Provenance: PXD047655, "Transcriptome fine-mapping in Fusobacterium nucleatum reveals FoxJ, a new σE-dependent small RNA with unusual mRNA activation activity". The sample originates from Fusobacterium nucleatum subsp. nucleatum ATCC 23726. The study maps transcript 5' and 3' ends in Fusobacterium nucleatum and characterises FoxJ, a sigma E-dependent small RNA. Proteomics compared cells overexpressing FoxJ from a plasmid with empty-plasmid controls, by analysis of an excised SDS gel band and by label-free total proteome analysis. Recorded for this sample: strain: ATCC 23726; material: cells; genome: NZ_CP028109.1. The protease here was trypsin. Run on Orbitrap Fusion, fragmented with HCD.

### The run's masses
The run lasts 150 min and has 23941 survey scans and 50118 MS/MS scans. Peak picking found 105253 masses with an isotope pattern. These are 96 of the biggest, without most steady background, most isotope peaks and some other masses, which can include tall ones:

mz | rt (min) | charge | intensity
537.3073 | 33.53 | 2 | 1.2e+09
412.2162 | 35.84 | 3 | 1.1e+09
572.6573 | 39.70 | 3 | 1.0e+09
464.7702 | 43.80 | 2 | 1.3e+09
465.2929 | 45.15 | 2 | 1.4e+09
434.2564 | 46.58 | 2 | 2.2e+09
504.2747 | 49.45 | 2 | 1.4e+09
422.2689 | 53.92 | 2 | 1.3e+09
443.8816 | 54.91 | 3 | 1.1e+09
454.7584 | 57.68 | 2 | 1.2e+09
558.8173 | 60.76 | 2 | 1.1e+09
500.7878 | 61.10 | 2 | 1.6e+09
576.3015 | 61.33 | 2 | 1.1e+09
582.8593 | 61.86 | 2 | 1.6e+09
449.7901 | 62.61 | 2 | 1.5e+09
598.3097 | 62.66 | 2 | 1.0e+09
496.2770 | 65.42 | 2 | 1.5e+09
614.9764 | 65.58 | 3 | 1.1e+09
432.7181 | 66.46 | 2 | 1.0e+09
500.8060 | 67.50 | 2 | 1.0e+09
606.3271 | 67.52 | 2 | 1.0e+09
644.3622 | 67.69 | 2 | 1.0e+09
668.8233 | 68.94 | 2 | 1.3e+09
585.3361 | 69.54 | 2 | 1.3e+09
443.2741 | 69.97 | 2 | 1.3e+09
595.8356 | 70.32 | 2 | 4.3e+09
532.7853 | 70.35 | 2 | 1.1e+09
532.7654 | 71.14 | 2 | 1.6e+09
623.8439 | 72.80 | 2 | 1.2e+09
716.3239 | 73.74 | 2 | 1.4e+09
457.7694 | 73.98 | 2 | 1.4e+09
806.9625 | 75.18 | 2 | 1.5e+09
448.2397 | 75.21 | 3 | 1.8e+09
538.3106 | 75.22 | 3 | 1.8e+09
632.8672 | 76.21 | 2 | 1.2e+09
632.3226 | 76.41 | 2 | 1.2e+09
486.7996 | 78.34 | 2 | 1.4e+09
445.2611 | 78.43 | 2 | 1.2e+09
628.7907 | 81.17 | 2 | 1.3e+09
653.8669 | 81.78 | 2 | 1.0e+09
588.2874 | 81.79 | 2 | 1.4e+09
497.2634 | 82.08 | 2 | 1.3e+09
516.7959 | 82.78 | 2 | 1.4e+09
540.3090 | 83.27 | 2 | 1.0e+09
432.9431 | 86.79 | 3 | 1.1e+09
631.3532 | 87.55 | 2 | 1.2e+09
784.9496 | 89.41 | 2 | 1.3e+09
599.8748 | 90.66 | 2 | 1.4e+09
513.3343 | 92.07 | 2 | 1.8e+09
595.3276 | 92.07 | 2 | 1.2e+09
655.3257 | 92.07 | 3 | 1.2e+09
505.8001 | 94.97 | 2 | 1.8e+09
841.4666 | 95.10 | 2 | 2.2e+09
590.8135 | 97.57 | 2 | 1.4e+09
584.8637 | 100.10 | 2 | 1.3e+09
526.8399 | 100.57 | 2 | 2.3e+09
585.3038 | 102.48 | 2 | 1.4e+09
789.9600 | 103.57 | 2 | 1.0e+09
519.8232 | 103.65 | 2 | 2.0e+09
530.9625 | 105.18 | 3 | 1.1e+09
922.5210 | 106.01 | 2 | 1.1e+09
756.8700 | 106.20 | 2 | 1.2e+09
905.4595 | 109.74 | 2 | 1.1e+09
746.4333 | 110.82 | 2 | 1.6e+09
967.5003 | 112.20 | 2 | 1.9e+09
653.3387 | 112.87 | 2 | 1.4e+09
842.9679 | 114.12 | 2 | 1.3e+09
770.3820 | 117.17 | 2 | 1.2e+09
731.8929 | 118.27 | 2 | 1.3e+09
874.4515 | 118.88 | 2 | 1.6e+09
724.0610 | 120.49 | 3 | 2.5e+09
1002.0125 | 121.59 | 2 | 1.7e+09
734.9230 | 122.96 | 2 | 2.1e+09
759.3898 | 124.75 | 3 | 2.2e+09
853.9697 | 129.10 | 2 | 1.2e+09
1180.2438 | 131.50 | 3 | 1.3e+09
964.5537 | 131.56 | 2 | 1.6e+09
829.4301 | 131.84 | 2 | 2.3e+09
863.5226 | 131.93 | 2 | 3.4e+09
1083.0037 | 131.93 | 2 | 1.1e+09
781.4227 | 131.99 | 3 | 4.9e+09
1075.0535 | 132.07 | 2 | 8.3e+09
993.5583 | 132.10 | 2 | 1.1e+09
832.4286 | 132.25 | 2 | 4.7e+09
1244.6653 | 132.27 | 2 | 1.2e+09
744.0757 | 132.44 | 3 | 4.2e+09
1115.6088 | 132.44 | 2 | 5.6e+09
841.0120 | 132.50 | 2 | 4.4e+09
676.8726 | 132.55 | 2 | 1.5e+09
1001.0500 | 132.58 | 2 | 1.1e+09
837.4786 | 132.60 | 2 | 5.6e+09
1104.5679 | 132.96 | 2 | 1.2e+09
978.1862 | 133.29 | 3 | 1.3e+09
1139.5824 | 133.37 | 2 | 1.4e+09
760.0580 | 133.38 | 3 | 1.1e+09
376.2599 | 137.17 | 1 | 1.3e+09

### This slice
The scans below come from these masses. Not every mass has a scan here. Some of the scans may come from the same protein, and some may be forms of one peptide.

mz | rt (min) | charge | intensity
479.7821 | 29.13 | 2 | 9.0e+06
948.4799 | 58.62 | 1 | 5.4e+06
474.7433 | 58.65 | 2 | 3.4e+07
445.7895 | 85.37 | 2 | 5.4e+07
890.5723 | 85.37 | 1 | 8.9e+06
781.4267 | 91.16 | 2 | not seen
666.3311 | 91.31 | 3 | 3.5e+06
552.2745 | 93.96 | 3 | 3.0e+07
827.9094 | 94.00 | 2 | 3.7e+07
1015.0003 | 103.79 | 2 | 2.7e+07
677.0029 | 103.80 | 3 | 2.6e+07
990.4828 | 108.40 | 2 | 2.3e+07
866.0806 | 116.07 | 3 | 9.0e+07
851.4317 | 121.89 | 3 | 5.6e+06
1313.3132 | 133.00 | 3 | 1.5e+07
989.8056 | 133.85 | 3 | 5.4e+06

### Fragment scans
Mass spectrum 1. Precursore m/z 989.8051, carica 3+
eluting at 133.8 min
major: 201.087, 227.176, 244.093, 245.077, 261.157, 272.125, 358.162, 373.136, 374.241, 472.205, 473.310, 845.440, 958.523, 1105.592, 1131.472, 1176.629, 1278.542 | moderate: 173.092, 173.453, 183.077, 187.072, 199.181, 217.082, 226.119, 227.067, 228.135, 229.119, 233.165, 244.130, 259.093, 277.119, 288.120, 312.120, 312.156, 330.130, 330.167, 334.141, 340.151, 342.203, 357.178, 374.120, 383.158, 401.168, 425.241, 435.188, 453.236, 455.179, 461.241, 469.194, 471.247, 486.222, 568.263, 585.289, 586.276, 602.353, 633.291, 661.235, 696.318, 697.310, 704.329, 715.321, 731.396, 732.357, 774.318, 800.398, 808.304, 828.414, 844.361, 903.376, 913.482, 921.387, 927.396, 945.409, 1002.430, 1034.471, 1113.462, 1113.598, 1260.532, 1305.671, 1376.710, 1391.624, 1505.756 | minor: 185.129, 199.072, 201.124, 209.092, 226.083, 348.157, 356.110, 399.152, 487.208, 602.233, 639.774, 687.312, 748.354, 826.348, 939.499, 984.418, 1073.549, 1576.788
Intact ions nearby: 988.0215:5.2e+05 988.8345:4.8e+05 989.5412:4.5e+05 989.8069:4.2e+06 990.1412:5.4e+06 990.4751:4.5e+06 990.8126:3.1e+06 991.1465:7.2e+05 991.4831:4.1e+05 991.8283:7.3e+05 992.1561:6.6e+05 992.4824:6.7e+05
Rank 1: EDILDEETGEFIAEAEAFINEEVINK
Probability correct: 99%
Peak annotations: {"internal AE": 201.087, "y2": 261.157, "y7": 845.440, "b2": 245.077, "b3": 358.162, "y3": 374.241, "y9": 1105.592, "y8": 958.523, "b10": 1131.472, "b11": 1278.542, "internal NEE": 373.136, "internal NEEV": 472.205, "y4": 473.310, "y10": 1176.629, "internal AEA": 272.125, "internal NE": 244.093, "internal IL": 227.176, "b3-H2O": 340.151, "y5": 602.353, "y11": 1305.671, "internal DI": 229.119, "b2-H2O": 227.067, "b5-H2O": 568.263, "b6": 715.321, "y6": 731.396, "internal AE-CO": 173.092, "b10-H2O": 1113.462, "internal IN": 228.135, "b7": 844.361, "b4-H2O": 453.236, "b5": 586.276, "b6-H2O": 697.310, "y2-NH3": 244.130, "b11-H2O": 1260.532, "internal DIL": 342.203, "b4": 471.247, "b8": 945.409, "internal EE": 259.093, "y12": 1376.710, "internal AEAE": 401.168, "y7-NH3": 828.414, "internal IL-CO": 199.181, "internal ETG": 288.120, "internal INEE": 486.222, "internal AE-H2O": 183.077, "internal DEE": 374.120, "internal GE": 187.072, "internal INE": 357.178, "b9": 1002.430, "internal GEF": 334.141, "b12": 1391.624, "b8-H2O": 927.396, "a2": 217.082, "internal EAE": 330.130, "internal EAE-H2O": 312.120, "y13": 1505.756, "a3": 330.167, "internal EFIA": 461.241, "internal TGEF": 435.188, "internal EF": 277.119, "y14": 1576.788, "internal DI-CO": 201.124, "internal EAF": 348.157, "internal IA": 185.129, "internal LDEE": 487.208, "internal DEE-H2O": 356.110, "b9-H2O": 984.418, "b7-H2O": 826.348, "internal NE-H2O": 226.083}

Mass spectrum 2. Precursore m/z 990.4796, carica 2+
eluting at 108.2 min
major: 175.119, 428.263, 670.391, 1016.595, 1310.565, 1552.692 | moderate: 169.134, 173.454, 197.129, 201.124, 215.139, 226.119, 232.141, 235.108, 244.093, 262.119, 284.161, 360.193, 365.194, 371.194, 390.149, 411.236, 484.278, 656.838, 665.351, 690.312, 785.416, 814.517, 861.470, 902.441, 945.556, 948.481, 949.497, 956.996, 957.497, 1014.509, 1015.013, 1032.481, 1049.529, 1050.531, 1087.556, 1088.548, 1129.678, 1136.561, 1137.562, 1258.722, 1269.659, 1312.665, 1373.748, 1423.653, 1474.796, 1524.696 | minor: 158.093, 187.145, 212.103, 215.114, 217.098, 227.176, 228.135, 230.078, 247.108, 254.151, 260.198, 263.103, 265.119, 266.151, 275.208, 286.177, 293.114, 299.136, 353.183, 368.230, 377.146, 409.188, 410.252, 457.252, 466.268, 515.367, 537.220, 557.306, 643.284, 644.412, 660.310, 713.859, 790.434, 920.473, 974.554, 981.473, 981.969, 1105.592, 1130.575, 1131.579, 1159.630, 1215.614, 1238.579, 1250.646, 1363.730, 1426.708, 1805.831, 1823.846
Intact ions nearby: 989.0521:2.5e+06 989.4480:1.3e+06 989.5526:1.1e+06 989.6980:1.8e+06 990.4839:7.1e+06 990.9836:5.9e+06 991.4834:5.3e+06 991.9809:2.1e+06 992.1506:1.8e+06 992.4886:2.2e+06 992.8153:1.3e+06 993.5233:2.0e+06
Rank 1: (-17.03)-QMFFNPQRYDLEPVGR
Probability correct: 99%
Peak annotations: {"y4": 428.263, "y6": 670.391, "b10": 1310.565, "b12": 1552.692, "y1": 175.119, "a12": 1524.696, "b3": 390.149, "y11-NH3": 1312.665, "y4-NH3": 411.236, "y8": 948.481, "y11++": 665.351, "internal PV-CO": 169.134, "y7": 785.416, "internal PV": 197.129, "y9-NH3": 1087.556, "y2": 232.141, "b11": 1423.653, "y11-NH3++": 656.838, "internal PQ": 226.119, "internal FN": 262.119, "b8": 1032.481, "y12-NH3++": 713.859, "y5": 557.306, "y1-NH3": 158.093, "p-NH3++": 981.969, "internal NP": 212.103, "y2-NH3": 215.114, "b4": 537.220, "internal PQRYD": 660.310, "y12-NH3": 1426.708, "internal FFN": 409.188, "p-H2O++": 981.473, "b15": 1805.831, "y10-NH3": 1215.614, "y4-H2O": 410.252, "internal PVG": 254.151}
Likely co-fragmented peptide: DFNETDEIAMGIEIVKR (2+, m/z 990.49): b2 263.103, b3 377.146, y4 515.367, y5 644.412, y7 814.517, y8 945.556, y9 1016.595, y10 1129.678, y11 1258.722, y12 1373.748, y13 1474.796

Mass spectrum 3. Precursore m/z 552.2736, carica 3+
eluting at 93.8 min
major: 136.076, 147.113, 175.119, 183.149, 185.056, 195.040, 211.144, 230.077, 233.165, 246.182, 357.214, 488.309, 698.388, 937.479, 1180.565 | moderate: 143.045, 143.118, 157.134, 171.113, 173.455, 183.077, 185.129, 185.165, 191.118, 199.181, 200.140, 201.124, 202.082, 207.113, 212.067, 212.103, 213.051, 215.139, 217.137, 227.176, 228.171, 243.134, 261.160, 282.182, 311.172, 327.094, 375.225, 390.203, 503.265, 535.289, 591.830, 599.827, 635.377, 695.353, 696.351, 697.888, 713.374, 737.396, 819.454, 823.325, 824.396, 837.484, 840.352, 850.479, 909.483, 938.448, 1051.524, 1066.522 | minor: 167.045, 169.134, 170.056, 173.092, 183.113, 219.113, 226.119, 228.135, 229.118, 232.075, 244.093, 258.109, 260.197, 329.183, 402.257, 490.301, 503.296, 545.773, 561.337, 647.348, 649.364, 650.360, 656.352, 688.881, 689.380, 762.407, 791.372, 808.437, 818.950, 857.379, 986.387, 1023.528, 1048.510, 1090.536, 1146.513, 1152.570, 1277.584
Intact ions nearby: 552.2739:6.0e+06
Rank 1: DNNEIRDYFLEVK
Probability correct: 99%
Peak annotations: {"y2": 246.182, "y1": 147.113, "immonium Y": 136.076, "y4": 488.309, "b2": 230.077, "y3-H2O": 357.214, "b2-H2O": 212.067, "y5": 635.377, "y8++": 535.289, "y9++": 591.830, "y11++": 713.374, "b2-NH3": 213.051, "a2": 202.082, "y3": 375.225, "y2-H2O": 228.171, "b3-NH3": 327.094, "b7-NH3": 840.352, "internal FLE": 390.203, "y10++": 656.352, "y10-H2O++": 647.348, "b7": 857.379}

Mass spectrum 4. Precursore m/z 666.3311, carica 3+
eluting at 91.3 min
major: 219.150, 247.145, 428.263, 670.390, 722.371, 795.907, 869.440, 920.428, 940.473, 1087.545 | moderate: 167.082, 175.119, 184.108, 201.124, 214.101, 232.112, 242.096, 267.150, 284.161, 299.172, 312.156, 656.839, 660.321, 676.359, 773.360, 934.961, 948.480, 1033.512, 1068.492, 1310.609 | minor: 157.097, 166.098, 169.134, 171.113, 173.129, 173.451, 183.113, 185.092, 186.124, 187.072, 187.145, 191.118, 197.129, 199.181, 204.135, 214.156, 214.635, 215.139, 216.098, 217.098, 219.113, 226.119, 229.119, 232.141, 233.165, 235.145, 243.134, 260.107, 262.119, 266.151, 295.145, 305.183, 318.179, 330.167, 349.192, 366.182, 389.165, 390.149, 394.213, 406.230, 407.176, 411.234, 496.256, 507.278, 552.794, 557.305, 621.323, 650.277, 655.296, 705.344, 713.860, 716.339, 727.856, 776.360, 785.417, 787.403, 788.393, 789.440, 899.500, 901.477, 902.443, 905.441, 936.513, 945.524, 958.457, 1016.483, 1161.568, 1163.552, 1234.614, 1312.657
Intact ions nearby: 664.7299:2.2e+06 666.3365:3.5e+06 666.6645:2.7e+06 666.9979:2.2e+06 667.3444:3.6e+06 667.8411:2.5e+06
Compared with scan 2, this peptide measures about 17.03 Da heavier. The peaks in common include scan 2's y1, y2, y4, y5, y6, y7 and y8. Moved by the same mass: that scan's b3 to 407.176.
Rank 1: QMFFNPQRYDLEPVGR
Probability correct: 99%
Peak annotations: {"y14++": 869.440, "y4": 428.263, "y12++": 722.371, "y13++": 795.907, "y6": 670.390, "p-H2O+++": 660.321, "b2-H2O": 242.096, "internal DL-CO": 201.124, "y1": 175.119, "internal FF-CO": 267.150, "y8": 948.480, "a2": 232.112, "y15++": 934.961, "y11-NH3++": 656.839, "internal FF": 295.145, "b3-NH3": 390.149, "y12-NH3++": 713.860, "y4-NH3": 411.234, "y7": 785.417, "internal PV": 197.129, "internal LE-CO": 215.139, "internal DL": 229.119, "y5": 557.305, "internal FN": 262.119, "b2": 260.107, "internal PV-CO": 169.134, "y11-NH3": 1312.657, "internal PQ": 226.119, "b3": 407.176, "y2": 232.141, "b3-H2O": 389.165, "b5-H2O": 650.277, "b10-H2O++": 655.296, "y9++": 552.794, "b12-H2O++": 776.360, "internal VG": 157.097, "y4++": 214.635, "internal LE": 243.134}

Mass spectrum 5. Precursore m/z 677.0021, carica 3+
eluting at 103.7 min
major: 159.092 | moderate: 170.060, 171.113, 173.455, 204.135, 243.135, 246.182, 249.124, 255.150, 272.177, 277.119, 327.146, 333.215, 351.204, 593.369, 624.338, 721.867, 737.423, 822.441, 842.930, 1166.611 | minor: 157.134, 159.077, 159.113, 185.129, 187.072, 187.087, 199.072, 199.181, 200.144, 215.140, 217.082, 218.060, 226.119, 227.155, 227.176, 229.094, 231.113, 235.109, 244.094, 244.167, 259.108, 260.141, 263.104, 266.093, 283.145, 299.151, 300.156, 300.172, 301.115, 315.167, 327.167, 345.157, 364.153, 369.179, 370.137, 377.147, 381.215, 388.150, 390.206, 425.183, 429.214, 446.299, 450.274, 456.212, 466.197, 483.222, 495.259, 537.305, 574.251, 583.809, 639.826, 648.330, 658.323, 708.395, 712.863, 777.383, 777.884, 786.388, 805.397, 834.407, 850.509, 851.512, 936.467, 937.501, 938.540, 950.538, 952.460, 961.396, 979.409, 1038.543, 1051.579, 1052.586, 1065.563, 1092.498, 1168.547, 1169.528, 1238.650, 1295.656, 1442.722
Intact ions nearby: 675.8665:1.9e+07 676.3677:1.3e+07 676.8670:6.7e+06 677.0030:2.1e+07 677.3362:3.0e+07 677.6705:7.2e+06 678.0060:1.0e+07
Rank 1: GTWLEFETDKNDFLSVK
Probability correct: 99%
Peak annotations: {"immonium W": 159.092, "b3-H2O": 327.146, "internal WL-CO": 272.177, "y3": 333.215, "internal EF-CO": 249.124, "internal LE": 243.135, "y10": 1166.611, "internal EF": 277.119, "y7": 822.441, "y14++": 842.930, "y2": 246.182, "y12++": 721.867, "y5": 593.369, "b2": 159.077, "y13++": 786.388, "y8": 950.538, "y9": 1065.563, "y4-NH3++": 215.140, "y11": 1295.656, "y13-H2O++ iso1": 777.884, "y13-H2O++": 777.383, "y4": 446.299, "internal WL": 300.172, "b3": 345.157, "y6": 708.395, "y10++": 583.809, "internal EF-H2O": 259.108, "y12": 1442.722, "internal NDF": 377.147, "y11++": 648.330, "internal LEF": 390.206, "internal WLE": 429.214, "internal TD": 217.082, "internal DF-CO": 235.109, "y12-H2O++": 712.863, "internal DF": 263.104, "internal TD-H2O": 199.072}
Likely co-fragmented peptide: LATDFFYNFSK (2+, m/z 676.83): b2 185.129, y3 381.215, y4 495.259, y5 658.323, y6 805.397, y7 952.460

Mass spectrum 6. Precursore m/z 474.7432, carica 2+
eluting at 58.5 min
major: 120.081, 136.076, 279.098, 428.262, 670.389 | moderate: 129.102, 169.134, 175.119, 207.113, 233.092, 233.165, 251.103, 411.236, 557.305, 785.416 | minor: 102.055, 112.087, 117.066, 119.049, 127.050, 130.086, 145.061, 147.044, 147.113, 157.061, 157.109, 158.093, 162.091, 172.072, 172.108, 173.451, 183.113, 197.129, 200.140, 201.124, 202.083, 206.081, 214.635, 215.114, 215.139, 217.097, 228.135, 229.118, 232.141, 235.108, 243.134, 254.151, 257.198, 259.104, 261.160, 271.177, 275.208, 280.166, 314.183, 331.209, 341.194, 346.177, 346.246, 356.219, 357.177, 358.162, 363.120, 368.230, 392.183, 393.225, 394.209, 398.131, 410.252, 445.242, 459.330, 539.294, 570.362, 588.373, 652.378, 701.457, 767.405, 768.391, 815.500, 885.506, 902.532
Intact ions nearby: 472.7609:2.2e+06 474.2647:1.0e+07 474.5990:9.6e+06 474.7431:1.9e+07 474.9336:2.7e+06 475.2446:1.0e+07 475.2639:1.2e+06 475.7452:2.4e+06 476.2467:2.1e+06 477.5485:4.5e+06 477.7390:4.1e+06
Compared with scan 4, this peptide measures about 1048.50 Da lighter. The peaks in common include scan 4's y1, y2, y4, y4++, y5, y6 and y7.
Rank 1: YDLEPVGR
Probability correct: 99%
Peak annotations: {"y4": 428.262, "immonium Y": 136.076, "y6": 670.389, "b2": 279.098, "a2": 251.103, "y7": 785.416, "y5": 557.305, "y4-NH3": 411.236, "y1": 175.119, "internal PV-CO": 169.134, "internal DL-CO": 201.124, "internal LE": 243.134, "internal LE-CO": 215.139, "y5-H2O": 539.294, "internal PV": 197.129, "y2": 232.141, "y4++": 214.635, "y4-H2O": 410.252, "internal DL": 229.118, "y2-NH3": 215.114, "y3": 331.209, "y1-NH3": 158.093, "b3": 392.183, "y3-NH3": 314.183, "immonium E": 102.055, "internal PVG": 254.151, "immonium R-NH3": 112.087, "y7-H2O": 767.405, "y7-NH3": 768.391, "y1-H2O": 157.109, "y6-H2O": 652.378, "internal DLE": 358.162}
Likely co-fragmented peptide: IFSGNSNLELAKK (3+, m/z 474.26): y1 147.113, b2 261.160, y2 275.208, y3 346.246, y4 459.330, y5 588.373, y6 701.457, y7 815.500, y8 902.532

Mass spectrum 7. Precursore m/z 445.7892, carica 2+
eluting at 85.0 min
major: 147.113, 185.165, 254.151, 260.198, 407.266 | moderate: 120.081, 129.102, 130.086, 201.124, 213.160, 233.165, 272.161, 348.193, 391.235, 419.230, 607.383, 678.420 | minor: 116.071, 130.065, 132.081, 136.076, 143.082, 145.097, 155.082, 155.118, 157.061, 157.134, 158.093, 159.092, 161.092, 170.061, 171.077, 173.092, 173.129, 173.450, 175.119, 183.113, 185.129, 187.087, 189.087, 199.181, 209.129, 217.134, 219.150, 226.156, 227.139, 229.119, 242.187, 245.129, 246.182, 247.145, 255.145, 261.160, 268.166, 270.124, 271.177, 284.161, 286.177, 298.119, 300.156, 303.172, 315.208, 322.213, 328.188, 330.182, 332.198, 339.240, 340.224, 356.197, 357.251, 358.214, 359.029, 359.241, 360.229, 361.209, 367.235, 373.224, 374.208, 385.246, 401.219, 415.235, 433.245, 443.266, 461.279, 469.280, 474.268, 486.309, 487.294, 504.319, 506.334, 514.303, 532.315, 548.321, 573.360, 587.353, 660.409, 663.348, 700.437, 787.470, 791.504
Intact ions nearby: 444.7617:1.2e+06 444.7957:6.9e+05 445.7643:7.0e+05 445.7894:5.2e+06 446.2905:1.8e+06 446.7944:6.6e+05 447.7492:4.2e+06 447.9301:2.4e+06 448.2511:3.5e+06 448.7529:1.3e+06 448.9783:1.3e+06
Rank 1: VLATVFLK
Probability correct: 99%
Peak annotations: {"a2": 185.165, "internal ATV-H2O": 254.151, "y3": 407.266, "y2": 260.198, "y1": 147.113, "y6": 678.420, "b2": 213.160, "y1-H2O": 129.102, "internal ATV": 272.161, "immonium F": 120.081, "internal ATVF": 419.230, "internal TV": 201.124, "internal TVF": 348.193, "internal FL-CO": 233.165, "y1-NH3": 130.086, "y5": 607.383, "internal TV-CO": 173.129, "internal VF": 247.145, "internal LAT-H2O": 268.166, "y7": 791.504, "y4": 506.334, "internal AT": 173.092, "b4-H2O": 367.235, "internal VF-CO": 219.150, "internal FL": 261.160, "internal LA": 185.129, "internal LAT": 286.177, "internal LA-CO": 157.134, "y6-H2O": 660.409, "y2-H2O": 242.187, "b4": 385.246, "internal AT-H2O": 155.082, "internal TVF-H2O": 330.182, "internal VFL": 360.229, "internal TV-H2O": 183.113, "a4": 357.251, "internal TVFL": 461.279, "internal AT-CO": 145.097}

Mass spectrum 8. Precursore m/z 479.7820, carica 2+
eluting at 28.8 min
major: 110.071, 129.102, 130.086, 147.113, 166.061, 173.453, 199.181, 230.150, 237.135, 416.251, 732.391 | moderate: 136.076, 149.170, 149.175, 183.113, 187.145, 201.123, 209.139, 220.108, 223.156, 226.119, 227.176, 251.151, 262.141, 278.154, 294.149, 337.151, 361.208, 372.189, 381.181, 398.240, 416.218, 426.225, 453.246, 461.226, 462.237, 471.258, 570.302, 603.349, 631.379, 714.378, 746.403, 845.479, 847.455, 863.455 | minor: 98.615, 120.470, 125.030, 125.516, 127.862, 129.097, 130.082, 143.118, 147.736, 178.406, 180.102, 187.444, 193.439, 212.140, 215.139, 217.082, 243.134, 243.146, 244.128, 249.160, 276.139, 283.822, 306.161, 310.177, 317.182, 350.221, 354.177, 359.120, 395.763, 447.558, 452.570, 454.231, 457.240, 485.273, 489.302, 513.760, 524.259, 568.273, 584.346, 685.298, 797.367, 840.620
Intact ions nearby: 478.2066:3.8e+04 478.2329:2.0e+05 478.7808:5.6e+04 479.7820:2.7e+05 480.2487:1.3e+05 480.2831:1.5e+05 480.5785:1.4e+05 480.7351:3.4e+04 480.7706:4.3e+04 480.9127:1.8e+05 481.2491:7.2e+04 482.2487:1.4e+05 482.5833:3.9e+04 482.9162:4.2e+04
Rank 1: LIENKVDK
Probability correct: 99%
Peak annotations: {"y1-H2O": 129.102, "a2": 199.181, "y1": 147.113, "y6": 732.391, "y1-NH3": 130.086, "internal ENKV": 471.258, "y5": 603.349, "b2": 227.176, "y6-H2O": 714.378, "y2": 262.141, "y3": 361.208, "y7": 845.479, "internal ENK": 372.189, "y4": 489.302, "internal ENK-H2O": 354.177, "internal IENK": 485.273, "internal NKVD": 457.240, "y2-H2O": 244.128}

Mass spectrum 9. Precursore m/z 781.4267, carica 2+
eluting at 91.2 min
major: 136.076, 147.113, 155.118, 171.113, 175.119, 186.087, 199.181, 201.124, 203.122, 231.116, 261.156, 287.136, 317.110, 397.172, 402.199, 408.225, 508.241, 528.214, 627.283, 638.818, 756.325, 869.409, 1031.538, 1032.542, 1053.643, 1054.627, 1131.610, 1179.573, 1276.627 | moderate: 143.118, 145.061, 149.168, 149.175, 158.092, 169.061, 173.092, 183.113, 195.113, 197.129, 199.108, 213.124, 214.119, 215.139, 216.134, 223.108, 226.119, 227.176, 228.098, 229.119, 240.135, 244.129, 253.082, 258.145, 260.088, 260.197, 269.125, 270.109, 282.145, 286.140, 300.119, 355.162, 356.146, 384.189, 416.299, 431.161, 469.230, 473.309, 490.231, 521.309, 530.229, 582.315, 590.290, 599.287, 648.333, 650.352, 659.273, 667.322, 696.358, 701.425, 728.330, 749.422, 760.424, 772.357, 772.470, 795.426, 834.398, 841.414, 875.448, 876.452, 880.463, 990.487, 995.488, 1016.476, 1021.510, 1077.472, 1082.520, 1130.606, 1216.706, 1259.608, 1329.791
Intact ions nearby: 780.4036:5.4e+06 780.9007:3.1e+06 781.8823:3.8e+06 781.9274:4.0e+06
Rank 1: YSKEPEELLNVLK
Probability correct: 90%
Peak annotations: {"y9": 1054.627, "immonium Y": 136.076, "y1": 147.113, "b4": 508.241, "b4-H2O": 490.231, "y2": 260.197, "y4": 473.309, "a2": 223.108}
Likely co-fragmented peptide: NATPPSDMVEIFNK (2+, m/z 781.88): b2 186.087, y2 261.156, b3 287.136, b4 384.189, y3 408.225, y4 521.309, y5 650.352, y6 749.422, y7 880.463, y8 995.488, y9 1082.520, y10 1179.573, y11 1276.627

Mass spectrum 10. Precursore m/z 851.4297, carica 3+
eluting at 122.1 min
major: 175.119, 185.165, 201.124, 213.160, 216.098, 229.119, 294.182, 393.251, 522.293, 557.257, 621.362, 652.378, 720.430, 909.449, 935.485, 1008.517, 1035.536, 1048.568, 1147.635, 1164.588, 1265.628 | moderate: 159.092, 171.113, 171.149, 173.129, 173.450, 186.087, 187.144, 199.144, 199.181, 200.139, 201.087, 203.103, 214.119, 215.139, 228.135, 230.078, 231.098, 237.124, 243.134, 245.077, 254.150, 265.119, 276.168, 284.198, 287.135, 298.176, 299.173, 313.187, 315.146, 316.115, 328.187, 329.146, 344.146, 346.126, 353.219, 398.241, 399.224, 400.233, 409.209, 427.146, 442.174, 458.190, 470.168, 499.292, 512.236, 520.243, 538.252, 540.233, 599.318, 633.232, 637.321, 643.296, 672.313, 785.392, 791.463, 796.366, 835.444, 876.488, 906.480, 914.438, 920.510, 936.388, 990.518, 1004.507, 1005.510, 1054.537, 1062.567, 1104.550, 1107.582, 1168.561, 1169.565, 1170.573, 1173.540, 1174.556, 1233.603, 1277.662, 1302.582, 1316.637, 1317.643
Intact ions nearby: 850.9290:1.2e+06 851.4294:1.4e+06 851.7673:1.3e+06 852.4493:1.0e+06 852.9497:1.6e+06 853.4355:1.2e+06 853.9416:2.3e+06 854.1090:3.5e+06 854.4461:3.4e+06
Rank 1: LVANTLMNDTTLTEDEAVVEVFK
Probability correct: 99%
Peak annotations: {"y10": 1164.588, "a2": 185.165, "y2": 294.182, "y5": 621.362, "b2": 213.160, "y4": 522.293, "y9": 1035.536, "y11": 1265.628, "y3": 393.251, "y6": 720.430, "y7": 791.463, "internal DEA": 316.115, "internal VVE": 328.187, "y21++": 1170.573, "internal EAVV": 399.224, "b4": 398.241, "y8": 920.510, "internal TED": 346.126, "b3": 284.198, "b5": 499.292, "internal ANT": 287.135}

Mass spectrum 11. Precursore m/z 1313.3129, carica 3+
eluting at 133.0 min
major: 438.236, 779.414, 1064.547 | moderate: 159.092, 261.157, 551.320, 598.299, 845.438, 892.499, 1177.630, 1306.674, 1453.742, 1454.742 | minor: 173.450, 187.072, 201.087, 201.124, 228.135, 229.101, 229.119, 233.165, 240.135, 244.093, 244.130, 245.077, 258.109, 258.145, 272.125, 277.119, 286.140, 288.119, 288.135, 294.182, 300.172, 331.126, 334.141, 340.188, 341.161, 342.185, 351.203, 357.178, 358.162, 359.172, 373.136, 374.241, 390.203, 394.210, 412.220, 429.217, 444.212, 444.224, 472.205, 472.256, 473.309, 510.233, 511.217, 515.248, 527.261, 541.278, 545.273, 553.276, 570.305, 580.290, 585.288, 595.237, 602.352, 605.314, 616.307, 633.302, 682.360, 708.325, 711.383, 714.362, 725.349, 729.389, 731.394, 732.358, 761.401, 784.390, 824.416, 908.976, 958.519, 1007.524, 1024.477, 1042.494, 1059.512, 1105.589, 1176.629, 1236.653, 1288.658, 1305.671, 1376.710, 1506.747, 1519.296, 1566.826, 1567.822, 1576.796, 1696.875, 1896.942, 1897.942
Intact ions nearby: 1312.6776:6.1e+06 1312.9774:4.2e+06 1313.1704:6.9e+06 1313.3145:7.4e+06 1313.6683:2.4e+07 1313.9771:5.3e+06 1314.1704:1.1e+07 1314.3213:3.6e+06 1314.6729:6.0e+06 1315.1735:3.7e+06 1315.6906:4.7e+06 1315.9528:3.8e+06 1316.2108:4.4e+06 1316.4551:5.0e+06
Rank 1: QELDGSIVKEDILDEETGEFIAEAEAFINEEVINK as its M+1 isotope
Probability correct: 90%
Peak annotations: {"y10 iso1": 1177.630, "y11 iso1": 1306.674, "y7": 845.438, "y2": 261.157, "y3": 374.241, "y9": 1105.589, "y4": 473.309, "y8": 958.519, "y11": 1305.671, "y10": 1176.629, "y14": 1576.796, "b2": 258.109, "y5": 602.352, "y12": 1376.710, "y6-NH3": 714.362, "y6": 731.394, "b8-H2O": 824.416, "b10-H2O++": 541.278, "y2-NH3": 244.130, "b7-H2O": 725.349}

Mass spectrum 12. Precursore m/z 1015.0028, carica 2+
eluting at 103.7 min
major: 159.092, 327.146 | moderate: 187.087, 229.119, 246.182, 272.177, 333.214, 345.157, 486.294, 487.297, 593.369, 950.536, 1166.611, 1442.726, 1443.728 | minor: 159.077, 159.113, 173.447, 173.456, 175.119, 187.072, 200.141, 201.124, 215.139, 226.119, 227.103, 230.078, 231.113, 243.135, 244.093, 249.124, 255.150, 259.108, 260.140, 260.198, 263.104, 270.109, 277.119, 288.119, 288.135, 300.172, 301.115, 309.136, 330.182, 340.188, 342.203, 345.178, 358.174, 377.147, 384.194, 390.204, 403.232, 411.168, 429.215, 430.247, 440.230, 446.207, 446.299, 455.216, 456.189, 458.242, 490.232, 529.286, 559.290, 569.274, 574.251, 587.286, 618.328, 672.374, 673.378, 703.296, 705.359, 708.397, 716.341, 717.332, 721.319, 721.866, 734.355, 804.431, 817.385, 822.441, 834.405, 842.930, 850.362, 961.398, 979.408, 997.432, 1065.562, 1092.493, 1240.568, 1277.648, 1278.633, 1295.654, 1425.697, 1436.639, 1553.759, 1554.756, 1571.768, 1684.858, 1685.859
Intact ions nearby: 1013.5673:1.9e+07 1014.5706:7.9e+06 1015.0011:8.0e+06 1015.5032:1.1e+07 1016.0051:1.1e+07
Same neutral mass as scan 5, at another charge and at about the same time. Shared peaks include scan 5's y7, y8, y9, y10, y11, y12, y12++ and y14++.
Rank 1: GTWLEFETDKNDFLSVK
Probability correct: 99%
Peak annotations: {"immonium W": 159.092, "b3-H2O": 327.146, "b3": 345.157, "y3": 333.214, "internal WL-CO": 272.177, "y5": 593.369, "y12 iso1": 1443.728, "y10": 1166.611, "y8": 950.536, "y12": 1442.726, "y2": 246.182, "y7": 822.441, "internal WL": 300.172, "internal LE": 243.135, "y11": 1295.654, "y13": 1571.768, "b4": 458.242, "internal EF": 277.119, "y4": 446.299, "internal LS": 201.124, "b5-H2O": 569.274, "y9": 1065.562, "internal NDF": 377.147, "y6": 708.397, "internal WLE": 429.215, "internal LE-CO": 215.139, "internal TW": 288.135, "internal EF-CO": 249.124, "b5": 587.286, "y13-H2O iso1": 1554.756, "b2": 159.077, "a4": 430.247, "b12": 1436.639, "b6-H2O": 716.341, "y11-NH3": 1278.633, "y11-H2O": 1277.648, "y12-NH3": 1425.697, "y13-H2O": 1553.759, "a5": 559.290, "y14 iso1": 1685.859, "b4-H2O": 440.230, "internal EF-H2O": 259.108, "y14": 1684.858, "internal TW-CO": 260.140, "internal NDFL": 490.232, "y12++": 721.866, "internal LEF": 390.204, "internal ND": 230.078, "b6": 734.355, "y14++": 842.930, "y7-H2O": 804.431, "internal DKN": 358.174, "internal TDK": 345.178, "internal DF": 263.104}

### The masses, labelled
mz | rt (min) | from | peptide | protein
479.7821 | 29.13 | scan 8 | LIENKVDK | rpoB
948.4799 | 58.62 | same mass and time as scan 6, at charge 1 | YDLEPVGR | rpoB
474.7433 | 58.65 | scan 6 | YDLEPVGR | rpoB
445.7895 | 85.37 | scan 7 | VLATVFLK | rpoB
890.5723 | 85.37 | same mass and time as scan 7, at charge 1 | VLATVFLK | rpoB
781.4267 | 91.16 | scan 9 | YSKEPEELLNVLK | rpoB
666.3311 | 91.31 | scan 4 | QMFFNPQRYDLEPVGR | rpoB
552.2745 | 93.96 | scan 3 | DNNEIRDYFLEVK | rpoB
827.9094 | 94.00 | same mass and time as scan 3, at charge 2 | DNNEIRDYFLEVK | rpoB
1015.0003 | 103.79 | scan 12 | GTWLEFETDKNDFLSVK | rpoB
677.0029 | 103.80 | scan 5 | GTWLEFETDKNDFLSVK | rpoB
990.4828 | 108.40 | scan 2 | (-17.03)-QMFFNPQRYDLEPVGR | rpoB
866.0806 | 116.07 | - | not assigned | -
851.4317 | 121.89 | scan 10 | LVANTLMNDTTLTEDEAVVEVFK | rpoB
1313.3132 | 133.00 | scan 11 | QELDGSIVKEDILDEETGEFIAEAEAFINEEVINK as its M+1 isotope | rpoB
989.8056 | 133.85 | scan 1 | EDILDEETGEFIAEAEAFINEEVINK | rpoB

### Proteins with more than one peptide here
- Scans 1, 2, 3, 4, 5, 6, 7, 8, 9, 10, 11 and 12: 10 peptides of DNA-directed RNA polymerase subunit beta (rpoB, Q8RHI6). These scans cover residues 175-191, 198-205, 212-224, 235-290, 302-324 and 343-358 of its 1184 residues.